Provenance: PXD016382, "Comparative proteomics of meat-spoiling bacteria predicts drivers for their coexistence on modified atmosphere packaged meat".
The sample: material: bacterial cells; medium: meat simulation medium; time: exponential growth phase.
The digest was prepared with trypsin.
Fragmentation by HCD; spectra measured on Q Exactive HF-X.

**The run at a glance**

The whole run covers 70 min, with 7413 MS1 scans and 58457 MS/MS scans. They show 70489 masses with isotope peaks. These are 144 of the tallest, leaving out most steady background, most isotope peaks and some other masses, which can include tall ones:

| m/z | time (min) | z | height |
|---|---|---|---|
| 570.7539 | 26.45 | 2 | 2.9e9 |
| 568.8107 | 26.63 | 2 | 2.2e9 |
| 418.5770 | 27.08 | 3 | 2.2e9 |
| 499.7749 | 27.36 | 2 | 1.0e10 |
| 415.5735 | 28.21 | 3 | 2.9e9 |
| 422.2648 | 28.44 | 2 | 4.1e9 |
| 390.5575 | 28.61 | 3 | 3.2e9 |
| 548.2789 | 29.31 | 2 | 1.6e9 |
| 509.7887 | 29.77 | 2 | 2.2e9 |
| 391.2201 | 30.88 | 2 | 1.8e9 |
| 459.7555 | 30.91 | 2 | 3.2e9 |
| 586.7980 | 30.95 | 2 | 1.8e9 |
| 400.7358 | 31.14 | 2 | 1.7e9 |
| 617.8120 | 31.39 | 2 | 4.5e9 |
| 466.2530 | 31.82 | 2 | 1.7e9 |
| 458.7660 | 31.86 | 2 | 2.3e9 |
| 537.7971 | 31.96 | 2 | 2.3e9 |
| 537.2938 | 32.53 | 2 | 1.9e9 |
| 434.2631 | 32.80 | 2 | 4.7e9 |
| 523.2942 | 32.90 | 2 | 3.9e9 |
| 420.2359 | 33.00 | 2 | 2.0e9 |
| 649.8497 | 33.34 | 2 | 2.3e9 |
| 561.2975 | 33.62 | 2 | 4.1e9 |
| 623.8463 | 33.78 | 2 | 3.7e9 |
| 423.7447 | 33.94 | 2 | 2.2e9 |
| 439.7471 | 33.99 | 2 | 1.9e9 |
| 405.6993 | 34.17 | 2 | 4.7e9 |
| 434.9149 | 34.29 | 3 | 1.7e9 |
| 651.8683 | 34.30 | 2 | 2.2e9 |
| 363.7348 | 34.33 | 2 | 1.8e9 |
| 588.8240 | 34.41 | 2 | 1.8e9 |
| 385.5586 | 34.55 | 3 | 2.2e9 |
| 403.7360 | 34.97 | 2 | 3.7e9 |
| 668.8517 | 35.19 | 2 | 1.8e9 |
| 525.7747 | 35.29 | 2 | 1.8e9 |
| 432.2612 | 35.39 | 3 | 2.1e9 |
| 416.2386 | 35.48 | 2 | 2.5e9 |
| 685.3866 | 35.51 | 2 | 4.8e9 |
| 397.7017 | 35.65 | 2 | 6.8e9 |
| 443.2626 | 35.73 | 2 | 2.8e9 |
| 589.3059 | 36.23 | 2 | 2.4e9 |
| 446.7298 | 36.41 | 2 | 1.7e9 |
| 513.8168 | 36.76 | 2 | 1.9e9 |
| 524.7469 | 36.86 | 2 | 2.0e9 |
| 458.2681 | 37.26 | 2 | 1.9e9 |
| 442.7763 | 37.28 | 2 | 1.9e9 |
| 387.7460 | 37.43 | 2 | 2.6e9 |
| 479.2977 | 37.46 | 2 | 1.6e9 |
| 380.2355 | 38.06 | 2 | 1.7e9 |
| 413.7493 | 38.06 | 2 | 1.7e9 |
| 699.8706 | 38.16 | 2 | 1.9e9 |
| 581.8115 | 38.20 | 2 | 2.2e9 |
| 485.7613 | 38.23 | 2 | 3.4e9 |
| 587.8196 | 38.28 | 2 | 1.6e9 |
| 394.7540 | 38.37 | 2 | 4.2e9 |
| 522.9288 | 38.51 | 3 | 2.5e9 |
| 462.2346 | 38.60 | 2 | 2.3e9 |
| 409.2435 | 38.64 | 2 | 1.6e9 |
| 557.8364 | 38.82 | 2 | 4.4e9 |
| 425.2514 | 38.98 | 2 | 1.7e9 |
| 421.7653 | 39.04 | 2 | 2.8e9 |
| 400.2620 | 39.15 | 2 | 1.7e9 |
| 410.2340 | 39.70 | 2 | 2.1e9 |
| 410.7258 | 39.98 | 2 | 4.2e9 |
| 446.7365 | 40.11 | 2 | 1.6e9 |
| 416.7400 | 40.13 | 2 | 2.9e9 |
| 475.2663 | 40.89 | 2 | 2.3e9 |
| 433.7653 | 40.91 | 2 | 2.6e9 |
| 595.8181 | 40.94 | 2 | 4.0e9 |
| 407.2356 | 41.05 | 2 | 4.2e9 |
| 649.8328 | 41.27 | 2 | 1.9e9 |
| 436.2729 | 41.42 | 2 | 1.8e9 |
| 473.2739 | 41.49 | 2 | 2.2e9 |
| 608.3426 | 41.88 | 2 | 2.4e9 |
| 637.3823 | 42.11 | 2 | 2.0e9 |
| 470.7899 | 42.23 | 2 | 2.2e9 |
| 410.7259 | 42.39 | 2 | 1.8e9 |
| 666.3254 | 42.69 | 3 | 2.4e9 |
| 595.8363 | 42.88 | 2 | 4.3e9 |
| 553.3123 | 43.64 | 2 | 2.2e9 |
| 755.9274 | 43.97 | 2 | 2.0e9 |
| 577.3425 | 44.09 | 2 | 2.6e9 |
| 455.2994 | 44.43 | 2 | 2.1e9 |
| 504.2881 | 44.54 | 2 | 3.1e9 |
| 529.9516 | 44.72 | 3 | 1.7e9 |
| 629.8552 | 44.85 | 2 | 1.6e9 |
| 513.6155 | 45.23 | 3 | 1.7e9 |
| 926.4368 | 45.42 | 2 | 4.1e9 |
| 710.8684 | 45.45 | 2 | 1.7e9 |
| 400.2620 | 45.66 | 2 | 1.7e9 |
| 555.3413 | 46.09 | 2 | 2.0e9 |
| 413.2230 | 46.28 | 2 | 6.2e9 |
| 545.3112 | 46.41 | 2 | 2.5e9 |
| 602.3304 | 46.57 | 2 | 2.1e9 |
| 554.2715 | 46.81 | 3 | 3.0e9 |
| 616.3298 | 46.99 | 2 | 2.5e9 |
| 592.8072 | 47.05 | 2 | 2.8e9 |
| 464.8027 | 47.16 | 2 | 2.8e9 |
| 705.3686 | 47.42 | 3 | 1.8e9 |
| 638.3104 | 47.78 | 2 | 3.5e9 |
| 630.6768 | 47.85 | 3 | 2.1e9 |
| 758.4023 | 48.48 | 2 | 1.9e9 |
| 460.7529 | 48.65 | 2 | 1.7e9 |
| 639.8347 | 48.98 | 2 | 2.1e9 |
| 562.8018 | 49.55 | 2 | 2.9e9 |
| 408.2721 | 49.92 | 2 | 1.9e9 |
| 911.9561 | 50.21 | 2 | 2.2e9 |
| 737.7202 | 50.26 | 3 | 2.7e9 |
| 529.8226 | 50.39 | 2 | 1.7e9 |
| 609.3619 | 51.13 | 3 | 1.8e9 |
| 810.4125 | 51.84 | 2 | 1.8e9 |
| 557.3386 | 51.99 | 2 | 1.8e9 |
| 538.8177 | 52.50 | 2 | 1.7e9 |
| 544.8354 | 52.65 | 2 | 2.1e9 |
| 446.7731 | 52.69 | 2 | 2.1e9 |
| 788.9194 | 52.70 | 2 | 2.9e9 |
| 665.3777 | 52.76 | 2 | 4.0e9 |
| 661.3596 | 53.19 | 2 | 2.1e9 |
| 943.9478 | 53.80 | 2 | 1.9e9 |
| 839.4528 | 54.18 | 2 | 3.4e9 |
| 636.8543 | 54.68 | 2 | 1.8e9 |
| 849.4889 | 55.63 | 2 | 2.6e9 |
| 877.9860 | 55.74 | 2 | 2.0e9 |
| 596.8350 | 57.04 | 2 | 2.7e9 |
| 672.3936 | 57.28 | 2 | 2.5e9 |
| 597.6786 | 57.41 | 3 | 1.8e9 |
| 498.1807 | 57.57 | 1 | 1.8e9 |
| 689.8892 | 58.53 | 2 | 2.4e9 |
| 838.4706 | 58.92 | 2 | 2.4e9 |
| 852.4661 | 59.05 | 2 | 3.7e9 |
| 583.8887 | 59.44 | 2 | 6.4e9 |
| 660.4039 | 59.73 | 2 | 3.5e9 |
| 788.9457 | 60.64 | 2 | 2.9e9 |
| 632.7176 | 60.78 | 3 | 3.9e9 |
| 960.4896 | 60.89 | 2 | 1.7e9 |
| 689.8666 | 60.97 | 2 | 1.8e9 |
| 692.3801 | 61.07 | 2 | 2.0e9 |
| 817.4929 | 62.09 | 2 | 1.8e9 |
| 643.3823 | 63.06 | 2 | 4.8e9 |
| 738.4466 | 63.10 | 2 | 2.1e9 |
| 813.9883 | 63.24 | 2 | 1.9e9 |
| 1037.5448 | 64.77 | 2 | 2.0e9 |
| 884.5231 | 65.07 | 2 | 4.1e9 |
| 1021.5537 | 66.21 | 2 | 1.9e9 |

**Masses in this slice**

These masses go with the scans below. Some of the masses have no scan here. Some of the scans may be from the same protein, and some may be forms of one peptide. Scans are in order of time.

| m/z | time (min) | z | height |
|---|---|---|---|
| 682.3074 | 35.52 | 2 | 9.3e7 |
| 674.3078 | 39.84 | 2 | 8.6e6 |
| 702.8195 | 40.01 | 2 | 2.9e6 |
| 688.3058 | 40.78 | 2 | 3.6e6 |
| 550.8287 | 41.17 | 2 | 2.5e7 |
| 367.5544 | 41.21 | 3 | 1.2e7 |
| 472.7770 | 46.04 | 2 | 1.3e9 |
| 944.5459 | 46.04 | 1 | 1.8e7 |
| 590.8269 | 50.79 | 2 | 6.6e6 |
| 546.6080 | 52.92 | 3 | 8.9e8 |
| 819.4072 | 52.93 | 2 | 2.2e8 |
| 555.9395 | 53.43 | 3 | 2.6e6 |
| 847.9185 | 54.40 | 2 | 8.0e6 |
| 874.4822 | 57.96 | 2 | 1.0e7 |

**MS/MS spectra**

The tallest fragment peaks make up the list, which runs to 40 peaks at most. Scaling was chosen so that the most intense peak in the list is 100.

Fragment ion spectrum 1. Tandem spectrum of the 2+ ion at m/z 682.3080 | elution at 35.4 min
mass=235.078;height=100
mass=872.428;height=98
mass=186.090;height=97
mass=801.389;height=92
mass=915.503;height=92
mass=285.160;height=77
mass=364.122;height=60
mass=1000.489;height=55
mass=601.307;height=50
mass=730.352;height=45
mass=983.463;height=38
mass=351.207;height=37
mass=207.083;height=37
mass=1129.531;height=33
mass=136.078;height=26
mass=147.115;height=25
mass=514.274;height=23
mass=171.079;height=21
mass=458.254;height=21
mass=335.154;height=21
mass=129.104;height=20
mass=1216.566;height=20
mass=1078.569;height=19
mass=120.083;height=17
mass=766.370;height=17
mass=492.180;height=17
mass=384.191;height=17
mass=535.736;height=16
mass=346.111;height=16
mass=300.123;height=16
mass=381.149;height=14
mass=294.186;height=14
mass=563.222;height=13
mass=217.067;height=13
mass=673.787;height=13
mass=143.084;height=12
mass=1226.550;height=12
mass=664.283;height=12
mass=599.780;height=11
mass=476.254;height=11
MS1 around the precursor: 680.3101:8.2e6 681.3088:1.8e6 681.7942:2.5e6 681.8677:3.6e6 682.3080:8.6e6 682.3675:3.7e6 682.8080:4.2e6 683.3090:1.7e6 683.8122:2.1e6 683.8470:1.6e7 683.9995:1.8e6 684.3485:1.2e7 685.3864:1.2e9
Peptide call: M[Oxidation]SEQAAESYGFK [0.99]
Marked peaks:
* 120.083 = immonium F
* 129.104 = y1-H2O
* 136.078 = immonium Y
* 143.084 = int. AA
* 147.115 = y1
* 171.079 = b2-CH4SO
* 207.083 = a2
* 217.067 = b2-H2O
* 235.078 = b2
* 294.186 = y2
* 300.123 = b3-CH4SO
* 346.111 = b3-H2O
* 351.207 = y3
* 364.122 = b3
* 492.180 = b4
* 514.274 = y4
* 563.222 = b5
* 599.780 = y11-H2O++
* 601.307 = y5
* 673.787 = precursor-NH3++
* 730.352 = y6
* 801.389 = y7
* 872.428 = y8
* 983.463 = y9-NH3
* 1000.489 = y9
* 1129.531 = y10
* 1216.566 = y11

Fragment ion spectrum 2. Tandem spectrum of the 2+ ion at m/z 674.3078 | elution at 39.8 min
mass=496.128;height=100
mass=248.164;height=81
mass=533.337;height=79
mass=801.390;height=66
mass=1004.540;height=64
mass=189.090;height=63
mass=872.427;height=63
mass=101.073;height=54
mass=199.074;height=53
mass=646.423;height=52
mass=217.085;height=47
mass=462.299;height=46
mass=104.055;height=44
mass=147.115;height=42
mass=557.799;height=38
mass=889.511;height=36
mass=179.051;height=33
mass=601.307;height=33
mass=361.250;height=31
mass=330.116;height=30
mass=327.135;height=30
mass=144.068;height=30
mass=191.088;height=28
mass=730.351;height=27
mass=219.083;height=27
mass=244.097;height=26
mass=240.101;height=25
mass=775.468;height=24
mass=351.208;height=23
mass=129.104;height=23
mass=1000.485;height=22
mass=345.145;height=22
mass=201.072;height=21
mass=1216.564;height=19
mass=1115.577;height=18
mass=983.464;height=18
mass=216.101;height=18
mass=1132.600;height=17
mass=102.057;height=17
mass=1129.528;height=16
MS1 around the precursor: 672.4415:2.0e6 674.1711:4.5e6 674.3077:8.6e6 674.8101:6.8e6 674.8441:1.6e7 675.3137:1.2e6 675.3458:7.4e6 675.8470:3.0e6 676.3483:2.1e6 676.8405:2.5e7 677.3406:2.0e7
Against scan 1, the neutral mass is about 16.00 Da lighter. The peaks in common include that scan's y3, y5, y6, y7, y8, y9, y10 and y11. Shifted by that mass: that scan's b2 to 219.083.
Peptide call: MSEQAAESYGFK [0.99]
Marked peaks:
* 101.073 = immonium Q
* 102.057 = immonium E
* 104.055 = immonium M
* 129.104 = y1-H2O
* 147.115 = y1
* 191.088 = a2
* 201.072 = b2-H2O
* 219.083 = b2
* 327.135 = int. SEQ-H2O
* 330.116 = b3-H2O
* 345.145 = int. SEQ
* 351.208 = y3
* 601.307 = y5
* 730.351 = y6
* 801.390 = y7
* 872.427 = y8
* 983.464 = y9-NH3
* 1000.485 = y9
* 1129.528 = y10
* 1216.564 = y11

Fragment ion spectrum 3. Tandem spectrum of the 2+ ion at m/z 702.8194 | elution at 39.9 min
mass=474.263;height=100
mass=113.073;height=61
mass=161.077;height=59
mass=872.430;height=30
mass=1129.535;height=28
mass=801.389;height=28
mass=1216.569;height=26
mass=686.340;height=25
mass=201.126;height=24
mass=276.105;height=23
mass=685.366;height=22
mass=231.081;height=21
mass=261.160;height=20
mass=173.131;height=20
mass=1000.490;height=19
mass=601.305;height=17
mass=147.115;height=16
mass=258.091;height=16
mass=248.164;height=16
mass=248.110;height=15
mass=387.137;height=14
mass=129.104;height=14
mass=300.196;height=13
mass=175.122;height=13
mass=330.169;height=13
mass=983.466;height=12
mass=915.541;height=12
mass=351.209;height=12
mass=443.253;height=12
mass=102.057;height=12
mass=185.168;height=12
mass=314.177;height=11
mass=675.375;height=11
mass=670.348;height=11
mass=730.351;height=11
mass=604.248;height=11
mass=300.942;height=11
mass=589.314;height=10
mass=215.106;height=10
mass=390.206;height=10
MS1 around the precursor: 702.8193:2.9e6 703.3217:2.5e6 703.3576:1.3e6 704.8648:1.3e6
Compared with scan 2, the neutral mass is about 57.02 Da heavier. The peaks in common include scan 2's y3, y5, y6, y7, y8, y9, y10 and y11. Moved by the same mass: that scan's b2 to 276.105.
Peptide call: [Carbamidomethyl]-MSEQAAESYGFK [0.90]
Marked peaks:
* 102.057 = immonium E
* 129.104 = y1-H2O
* 147.115 = y1
* 161.077 = a1
* 248.110 = a2
* 258.091 = b2-H2O
* 276.105 = b2
* 351.209 = y3
* 387.137 = b3-H2O
* 601.305 = y5
* 604.248 = b5
* 730.351 = y6
* 801.389 = y7
* 872.430 = y8
* 983.466 = y9-NH3
* 1000.490 = y9
* 1129.535 = y10
* 1216.569 = y11

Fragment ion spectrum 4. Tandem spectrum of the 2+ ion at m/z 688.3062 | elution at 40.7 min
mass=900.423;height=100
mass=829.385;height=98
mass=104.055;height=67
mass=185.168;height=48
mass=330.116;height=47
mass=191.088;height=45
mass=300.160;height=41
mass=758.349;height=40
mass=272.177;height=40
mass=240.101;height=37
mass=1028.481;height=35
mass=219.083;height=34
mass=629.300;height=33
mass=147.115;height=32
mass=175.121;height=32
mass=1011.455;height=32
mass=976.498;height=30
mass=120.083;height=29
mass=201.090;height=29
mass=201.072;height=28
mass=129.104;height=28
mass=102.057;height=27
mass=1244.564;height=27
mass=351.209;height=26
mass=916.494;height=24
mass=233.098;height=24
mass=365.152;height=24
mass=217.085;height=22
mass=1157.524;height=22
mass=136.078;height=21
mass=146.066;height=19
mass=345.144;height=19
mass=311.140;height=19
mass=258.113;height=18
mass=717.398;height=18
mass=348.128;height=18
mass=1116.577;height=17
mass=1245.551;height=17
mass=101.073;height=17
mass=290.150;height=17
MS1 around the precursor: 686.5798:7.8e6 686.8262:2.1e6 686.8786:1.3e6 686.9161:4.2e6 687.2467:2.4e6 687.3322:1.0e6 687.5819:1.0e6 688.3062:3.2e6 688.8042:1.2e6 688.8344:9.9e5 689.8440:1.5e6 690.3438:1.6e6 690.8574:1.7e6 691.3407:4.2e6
Against scan 2, this peptide measures about 28.00 Da heavier. The peaks in common include that scan's b2, y1 and y3. Shifted by that mass: that scan's y5 to 629.300, y6 to 758.349, y7 to 829.385, y8 to 900.423, y9 to 1028.481.
Peptide call: MSEQAAES[Formyl]YGFK [0.90]
Marked peaks:
* 101.073 = immonium Q
* 102.057 = immonium E
* 104.055 = immonium M
* 120.083 = immonium F
* 129.104 = y1-H2O
* 136.078 = immonium Y
* 147.115 = y1
* 191.088 = a2
* 201.072 = b2-H2O
* 201.090 = int. AE
* 217.085 = int. SE
* 219.083 = b2
* 240.101 = int. EQ-H2O
* 258.113 = int. EQ
* 330.116 = b3-H2O
* 345.144 = int. SEQ
* 348.128 = b3
* 351.209 = y3
* 629.300 = y5
* 758.349 = y6
* 829.385 = y7
* 900.423 = y8
* 1011.455 = y9-NH3
* 1028.481 = y9
* 1157.524 = y10
* 1244.564 = y11

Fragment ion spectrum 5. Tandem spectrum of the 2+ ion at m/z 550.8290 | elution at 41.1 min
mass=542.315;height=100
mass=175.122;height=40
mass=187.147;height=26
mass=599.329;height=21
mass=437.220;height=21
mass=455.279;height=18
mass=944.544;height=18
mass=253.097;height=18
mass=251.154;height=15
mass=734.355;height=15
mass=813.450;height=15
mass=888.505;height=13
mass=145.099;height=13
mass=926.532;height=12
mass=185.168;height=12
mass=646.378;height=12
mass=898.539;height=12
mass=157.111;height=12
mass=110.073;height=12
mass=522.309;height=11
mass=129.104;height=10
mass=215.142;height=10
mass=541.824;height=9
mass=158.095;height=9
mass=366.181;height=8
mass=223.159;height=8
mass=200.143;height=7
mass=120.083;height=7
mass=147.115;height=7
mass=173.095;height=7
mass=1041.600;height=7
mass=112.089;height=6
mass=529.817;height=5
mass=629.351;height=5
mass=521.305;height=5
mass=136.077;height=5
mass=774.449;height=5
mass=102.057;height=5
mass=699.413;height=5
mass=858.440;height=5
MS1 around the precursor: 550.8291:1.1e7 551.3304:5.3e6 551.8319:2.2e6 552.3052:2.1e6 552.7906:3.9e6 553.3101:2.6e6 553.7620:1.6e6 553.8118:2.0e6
Peptide call: RGLQPFGGIR [0.90]
Marked peaks:
* 112.089 = immonium R-NH3
* 120.083 = immonium F
* 157.111 = y1-H2O
* 158.095 = y1-NH3
* 175.122 = y1
* 455.279 = b4
* 541.824 = precursor-H2O++
* 542.315 = precursor-NH3++
* 629.351 = y6-NH3
* 646.378 = y6
* 813.450 = b8
* 898.539 = a9
* 926.532 = b9
* 944.544 = y9

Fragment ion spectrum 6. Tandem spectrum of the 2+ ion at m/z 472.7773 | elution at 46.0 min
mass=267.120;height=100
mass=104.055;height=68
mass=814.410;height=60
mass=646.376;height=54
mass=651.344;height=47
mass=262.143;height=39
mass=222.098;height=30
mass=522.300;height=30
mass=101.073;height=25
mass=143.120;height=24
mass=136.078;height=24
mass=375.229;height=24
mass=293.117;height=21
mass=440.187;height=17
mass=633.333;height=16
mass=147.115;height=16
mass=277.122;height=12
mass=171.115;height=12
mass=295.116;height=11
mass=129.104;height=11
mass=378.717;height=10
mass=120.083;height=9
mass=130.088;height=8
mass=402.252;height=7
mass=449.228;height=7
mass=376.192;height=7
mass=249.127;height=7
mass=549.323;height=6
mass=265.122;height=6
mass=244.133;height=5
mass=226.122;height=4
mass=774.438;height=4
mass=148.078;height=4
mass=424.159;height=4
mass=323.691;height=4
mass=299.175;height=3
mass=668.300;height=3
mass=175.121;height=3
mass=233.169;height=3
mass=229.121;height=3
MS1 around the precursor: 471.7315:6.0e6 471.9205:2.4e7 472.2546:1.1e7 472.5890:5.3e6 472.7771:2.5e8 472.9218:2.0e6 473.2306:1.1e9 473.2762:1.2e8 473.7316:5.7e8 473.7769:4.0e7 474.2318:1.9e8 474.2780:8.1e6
Compared with scan 5, the neutral mass is about 156.10 Da lighter. The peaks in common include scan 5's y1 and y6. Moved by the same mass: scan 5's b4 to 299.175 (b3 here).
Peptide call: GLQPFGGIR [0.99]
Marked peaks:
* 101.073 = immonium Q
* 120.083 = immonium F
* 143.120 = a2
* 171.115 = b2
* 175.121 = y1
* 299.175 = b3
* 323.691 = y6++
* 402.252 = y4
* 549.323 = y5
* 646.376 = y6
* 774.438 = y7
Probable co-eluting peptide: MYEFLDK (2+, m/z 473.23): y1 147.115, y2 262.143, b2 295.116, y3 375.229, b3 424.159, y4 522.300, y5 651.344, y6 814.410

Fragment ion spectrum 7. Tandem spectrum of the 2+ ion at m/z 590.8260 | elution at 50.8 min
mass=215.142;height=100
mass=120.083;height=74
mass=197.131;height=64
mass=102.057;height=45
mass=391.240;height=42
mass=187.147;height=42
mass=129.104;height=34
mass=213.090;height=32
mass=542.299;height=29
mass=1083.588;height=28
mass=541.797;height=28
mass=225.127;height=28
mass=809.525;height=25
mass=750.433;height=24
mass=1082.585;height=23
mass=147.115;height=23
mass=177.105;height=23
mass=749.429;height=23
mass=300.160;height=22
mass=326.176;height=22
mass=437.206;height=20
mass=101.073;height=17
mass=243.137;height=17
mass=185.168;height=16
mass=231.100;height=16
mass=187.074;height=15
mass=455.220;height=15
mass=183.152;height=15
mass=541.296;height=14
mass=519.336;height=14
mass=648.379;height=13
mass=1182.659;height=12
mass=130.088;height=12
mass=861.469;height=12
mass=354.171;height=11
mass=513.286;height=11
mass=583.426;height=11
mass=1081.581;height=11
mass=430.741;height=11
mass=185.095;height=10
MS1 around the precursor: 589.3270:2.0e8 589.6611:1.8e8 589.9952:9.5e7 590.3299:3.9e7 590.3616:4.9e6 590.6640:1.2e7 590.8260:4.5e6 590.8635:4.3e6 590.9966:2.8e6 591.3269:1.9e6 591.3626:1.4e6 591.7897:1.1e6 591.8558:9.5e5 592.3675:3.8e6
Peptide call: VGFQTEKPFK [0.90]
Marked peaks:
* 101.073 = immonium Q
* 102.057 = immonium E
* 120.083 = immonium F
* 129.104 = a2
* 130.088 = y1-NH3
* 147.115 = y1
* 391.240 = y3
* 519.336 = y4
* 541.296 = y9++
* 648.379 = y5
* 749.429 = y6
* 1081.581 = y9

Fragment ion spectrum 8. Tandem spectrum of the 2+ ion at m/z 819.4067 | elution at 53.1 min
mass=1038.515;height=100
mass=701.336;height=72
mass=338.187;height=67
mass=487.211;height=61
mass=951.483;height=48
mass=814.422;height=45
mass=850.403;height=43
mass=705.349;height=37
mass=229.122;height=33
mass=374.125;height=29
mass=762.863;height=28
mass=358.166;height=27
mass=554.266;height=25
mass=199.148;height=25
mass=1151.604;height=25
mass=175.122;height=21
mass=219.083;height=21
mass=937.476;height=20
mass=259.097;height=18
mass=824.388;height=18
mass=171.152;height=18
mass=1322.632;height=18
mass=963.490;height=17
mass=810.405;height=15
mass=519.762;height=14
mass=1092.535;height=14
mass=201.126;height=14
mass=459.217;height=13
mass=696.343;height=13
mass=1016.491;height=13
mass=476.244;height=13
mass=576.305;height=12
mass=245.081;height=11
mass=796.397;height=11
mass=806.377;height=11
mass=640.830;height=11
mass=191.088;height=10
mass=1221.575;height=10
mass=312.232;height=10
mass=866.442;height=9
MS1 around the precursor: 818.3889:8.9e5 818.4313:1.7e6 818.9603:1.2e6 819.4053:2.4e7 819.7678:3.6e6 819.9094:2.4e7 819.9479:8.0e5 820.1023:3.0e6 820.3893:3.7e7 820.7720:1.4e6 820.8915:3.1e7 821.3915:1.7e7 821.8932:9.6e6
Peptide call: IDEEISHIFSEYR [0.99]
Marked peaks:
* 175.122 = y1
* 201.126 = a2
* 229.122 = b2
* 245.081 = int. DE
* 259.097 = int. EE
* 338.187 = y2
* 358.166 = b3
* 374.125 = int. DEE
* 459.217 = a4
* 476.244 = y7++
* 487.211 = b4
* 519.762 = y8++
* 554.266 = y4
* 576.305 = y9++
* 640.830 = y10++
* 696.343 = y11-H2O++
* 701.336 = y5
* 705.349 = y11++
* 762.863 = y12++
* 796.397 = a7
* 806.377 = b7-H2O
* 810.405 = precursor-H2O++
* 814.422 = y6
* 824.388 = b7
* 937.476 = b8
* 951.483 = y7
* 1038.515 = y8
* 1151.604 = y9
Probable co-eluting peptide: SMVTEEIGMNEMIR (2+, m/z 820.39): b2 219.083, y7 850.403, y8 963.490, y9 1092.535, y10 1221.575, y11 1322.632

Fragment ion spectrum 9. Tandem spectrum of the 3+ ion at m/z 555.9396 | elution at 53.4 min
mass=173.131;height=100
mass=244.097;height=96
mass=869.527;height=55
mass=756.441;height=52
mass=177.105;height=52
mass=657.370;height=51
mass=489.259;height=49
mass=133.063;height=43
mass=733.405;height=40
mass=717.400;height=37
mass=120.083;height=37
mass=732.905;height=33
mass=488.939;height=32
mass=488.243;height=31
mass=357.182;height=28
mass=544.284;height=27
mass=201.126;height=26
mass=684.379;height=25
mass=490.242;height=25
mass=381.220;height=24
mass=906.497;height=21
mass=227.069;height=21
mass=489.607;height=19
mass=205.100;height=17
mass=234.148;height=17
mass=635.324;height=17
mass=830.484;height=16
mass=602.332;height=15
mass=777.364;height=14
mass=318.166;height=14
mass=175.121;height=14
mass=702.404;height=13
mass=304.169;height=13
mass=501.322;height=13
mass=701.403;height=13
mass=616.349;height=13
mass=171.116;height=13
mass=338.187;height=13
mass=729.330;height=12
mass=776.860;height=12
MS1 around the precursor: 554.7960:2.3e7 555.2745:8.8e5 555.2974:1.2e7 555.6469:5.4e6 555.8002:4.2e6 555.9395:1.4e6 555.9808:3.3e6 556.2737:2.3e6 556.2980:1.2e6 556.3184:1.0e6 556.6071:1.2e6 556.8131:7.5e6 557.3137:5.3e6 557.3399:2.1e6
Peptide call: IDEEISHIFS[Formyl]EYR [0.40]
Marked peaks:
* 120.083 = immonium F
* 175.121 = y1
* 201.126 = a2
* 338.187 = y2
* 490.242 = y7++
* 729.330 = y5
* 776.860 = y12++
* 777.364 = y12++ iso1

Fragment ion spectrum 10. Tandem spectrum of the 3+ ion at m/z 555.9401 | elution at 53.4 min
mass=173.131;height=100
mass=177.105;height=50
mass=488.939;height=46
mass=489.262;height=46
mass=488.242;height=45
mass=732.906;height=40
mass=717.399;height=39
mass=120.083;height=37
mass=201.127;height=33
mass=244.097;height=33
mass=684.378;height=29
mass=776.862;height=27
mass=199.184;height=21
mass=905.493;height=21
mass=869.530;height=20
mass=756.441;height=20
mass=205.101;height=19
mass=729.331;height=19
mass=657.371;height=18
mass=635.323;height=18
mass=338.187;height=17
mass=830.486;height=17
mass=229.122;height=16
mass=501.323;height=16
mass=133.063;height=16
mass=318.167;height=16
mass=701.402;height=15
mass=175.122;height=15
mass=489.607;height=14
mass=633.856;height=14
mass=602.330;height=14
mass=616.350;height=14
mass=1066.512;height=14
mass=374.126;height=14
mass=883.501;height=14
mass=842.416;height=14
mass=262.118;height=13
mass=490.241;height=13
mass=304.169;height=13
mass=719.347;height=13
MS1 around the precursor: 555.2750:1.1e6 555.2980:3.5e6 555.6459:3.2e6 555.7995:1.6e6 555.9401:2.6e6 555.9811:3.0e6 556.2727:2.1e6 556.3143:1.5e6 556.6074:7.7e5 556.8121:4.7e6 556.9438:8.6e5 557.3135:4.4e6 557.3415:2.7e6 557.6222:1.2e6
Compared with scan 8, the neutral mass is about 28.00 Da heavier. The peaks in common include that scan's b2, y1 and y2. Moved by the same mass, divided by the ion's charge: scan 8's y5 to 729.331, y6 to 842.416, y7++ to 490.241, y8 to 1066.512, y11++ to 719.347.
Peptide call: IDEEISHIFS[Formyl]EYR [0.85]
Marked peaks:
* 120.083 = immonium F
* 175.122 = y1
* 201.127 = a2
* 229.122 = b2
* 338.187 = y2
* 374.126 = int. DEE
* 490.241 = y7++
* 719.347 = y11++
* 729.331 = y5
* 776.862 = y12++
* 842.416 = y6
* 1066.512 = y8

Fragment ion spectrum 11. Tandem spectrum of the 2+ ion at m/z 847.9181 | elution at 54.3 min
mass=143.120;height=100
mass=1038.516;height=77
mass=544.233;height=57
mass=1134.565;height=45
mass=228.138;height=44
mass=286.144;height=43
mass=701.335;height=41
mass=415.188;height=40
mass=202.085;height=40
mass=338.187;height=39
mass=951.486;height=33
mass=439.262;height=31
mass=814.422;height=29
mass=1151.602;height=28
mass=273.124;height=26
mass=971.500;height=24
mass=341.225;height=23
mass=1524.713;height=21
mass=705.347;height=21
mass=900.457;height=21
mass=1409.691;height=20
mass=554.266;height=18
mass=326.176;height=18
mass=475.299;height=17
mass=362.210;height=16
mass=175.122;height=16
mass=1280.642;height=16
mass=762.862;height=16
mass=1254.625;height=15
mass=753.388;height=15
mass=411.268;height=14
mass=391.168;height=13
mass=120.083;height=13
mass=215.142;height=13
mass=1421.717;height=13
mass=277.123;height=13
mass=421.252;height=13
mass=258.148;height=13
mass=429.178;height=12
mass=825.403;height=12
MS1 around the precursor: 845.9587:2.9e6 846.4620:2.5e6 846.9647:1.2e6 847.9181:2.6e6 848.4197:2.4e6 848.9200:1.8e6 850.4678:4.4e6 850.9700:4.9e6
Against scan 8, the neutral mass is about 57.02 Da heavier. The peaks in common include scan 8's y4, y5, y6, y7, y8, y9, y11++ and y12++. Shifted by that mass: that scan's b2 to 286.144, b3 to 415.188, b4 to 544.233.
Peptide call: [Carbamidomethyl]-IDEEISHIFSEYR [0.90]
Marked peaks:
* 120.083 = immonium F
* 143.120 = a1
* 175.122 = y1
* 258.148 = a2
* 286.144 = b2
* 338.187 = y2
* 415.188 = b3
* 544.233 = b4
* 554.266 = y4
* 701.335 = y5
* 705.347 = y11++
* 762.862 = y12++
* 814.422 = y6
* 951.486 = y7
* 1038.516 = y8
* 1134.565 = y9-NH3
* 1151.602 = y9
* 1280.642 = y10
* 1409.691 = y11
* 1524.713 = y12

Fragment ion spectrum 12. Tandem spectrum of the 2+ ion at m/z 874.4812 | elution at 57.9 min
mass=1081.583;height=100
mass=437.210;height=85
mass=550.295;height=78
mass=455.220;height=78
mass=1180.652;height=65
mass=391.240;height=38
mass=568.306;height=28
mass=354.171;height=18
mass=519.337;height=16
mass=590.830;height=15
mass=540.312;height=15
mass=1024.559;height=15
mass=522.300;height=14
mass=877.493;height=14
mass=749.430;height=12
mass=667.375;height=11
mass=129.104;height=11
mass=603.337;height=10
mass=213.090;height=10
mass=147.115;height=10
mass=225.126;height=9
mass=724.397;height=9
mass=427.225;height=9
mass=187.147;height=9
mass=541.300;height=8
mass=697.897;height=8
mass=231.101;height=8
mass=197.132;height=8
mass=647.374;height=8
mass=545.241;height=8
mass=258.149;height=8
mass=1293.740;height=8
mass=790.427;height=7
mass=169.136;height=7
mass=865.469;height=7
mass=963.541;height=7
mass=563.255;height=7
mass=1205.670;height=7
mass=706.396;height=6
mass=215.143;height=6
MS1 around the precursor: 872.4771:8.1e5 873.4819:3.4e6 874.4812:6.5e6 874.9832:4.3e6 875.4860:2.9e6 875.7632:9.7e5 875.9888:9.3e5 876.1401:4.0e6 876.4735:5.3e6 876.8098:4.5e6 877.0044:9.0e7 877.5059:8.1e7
Against scan 7, this peptide measures about 567.31 Da heavier. The peaks in common include that scan's y1, y3, y4, y6, y9 and y9++.
Peptide call: [Glu->pyro-Glu]-ELETIVGFQTEKPFK [0.75]
Marked peaks:
* 129.104 = y1-H2O
* 147.115 = y1
* 187.147 = int. TI-CO
* 197.132 = a2
* 213.090 = int. ET-H2O
* 215.143 = int. TI
* 225.126 = b2
* 231.101 = int. ET
* 258.149 = int. EK
* 354.171 = b3
* 391.240 = y3
* 427.225 = a4
* 437.210 = b4-H2O
* 455.220 = b4
* 519.337 = y4
* 540.312 = a5
* 541.300 = y9++
* 550.295 = b5-H2O
* 568.306 = b5
* 590.830 = y10++
* 647.374 = y11++
* 667.375 = b6
* 697.897 = y12++
* 724.397 = b7
* 749.430 = y6
* 865.469 = precursor-H2O++
* 877.493 = y7
* 1024.559 = y8
* 1081.583 = y9
* 1180.652 = y10
* 1293.740 = y11

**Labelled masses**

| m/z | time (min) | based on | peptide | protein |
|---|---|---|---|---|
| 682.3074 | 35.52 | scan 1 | M[Oxidation]SEQAAESYGFK | pflB |
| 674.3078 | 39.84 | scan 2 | MSEQAAESYGFK | pflB |
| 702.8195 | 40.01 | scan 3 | [Carbamidomethyl]-MSEQAAESYGFK | pflB |
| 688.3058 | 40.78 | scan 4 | MSEQAAES[Formyl]YGFK | pflB |
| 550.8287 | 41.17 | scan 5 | RGLQPFGGIR | pflB |
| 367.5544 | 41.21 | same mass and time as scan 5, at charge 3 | RGLQPFGGIR | pflB |
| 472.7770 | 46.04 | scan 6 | GLQPFGGIR | pflB |
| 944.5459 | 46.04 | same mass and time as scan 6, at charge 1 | GLQPFGGIR | pflB |
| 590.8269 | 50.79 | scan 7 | VGFQTEKPFK | pflB |
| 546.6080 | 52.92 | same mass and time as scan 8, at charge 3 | IDEEISHIFSEYR | pflB |
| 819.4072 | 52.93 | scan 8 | IDEEISHIFSEYR | pflB |
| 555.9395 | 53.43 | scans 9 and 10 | IDEEISHIFS[Formyl]EYR | pflB |
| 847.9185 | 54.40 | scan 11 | [Carbamidomethyl]-IDEEISHIFSEYR | pflB |
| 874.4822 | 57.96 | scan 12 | [Glu->pyro-Glu]-ELETIVGFQTEKPFK (uncertain) | pflB, if the peptide is right |

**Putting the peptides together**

- Scans 1, 2, 3, 4, 5, 6, 7, 8, 10 and 11: 5 peptides of Formate acetyltransferase (pflB, A0A2X0QM41). These scans cover residues 103-147 of its 755 residues. Scans 9 and 12 may belong here too.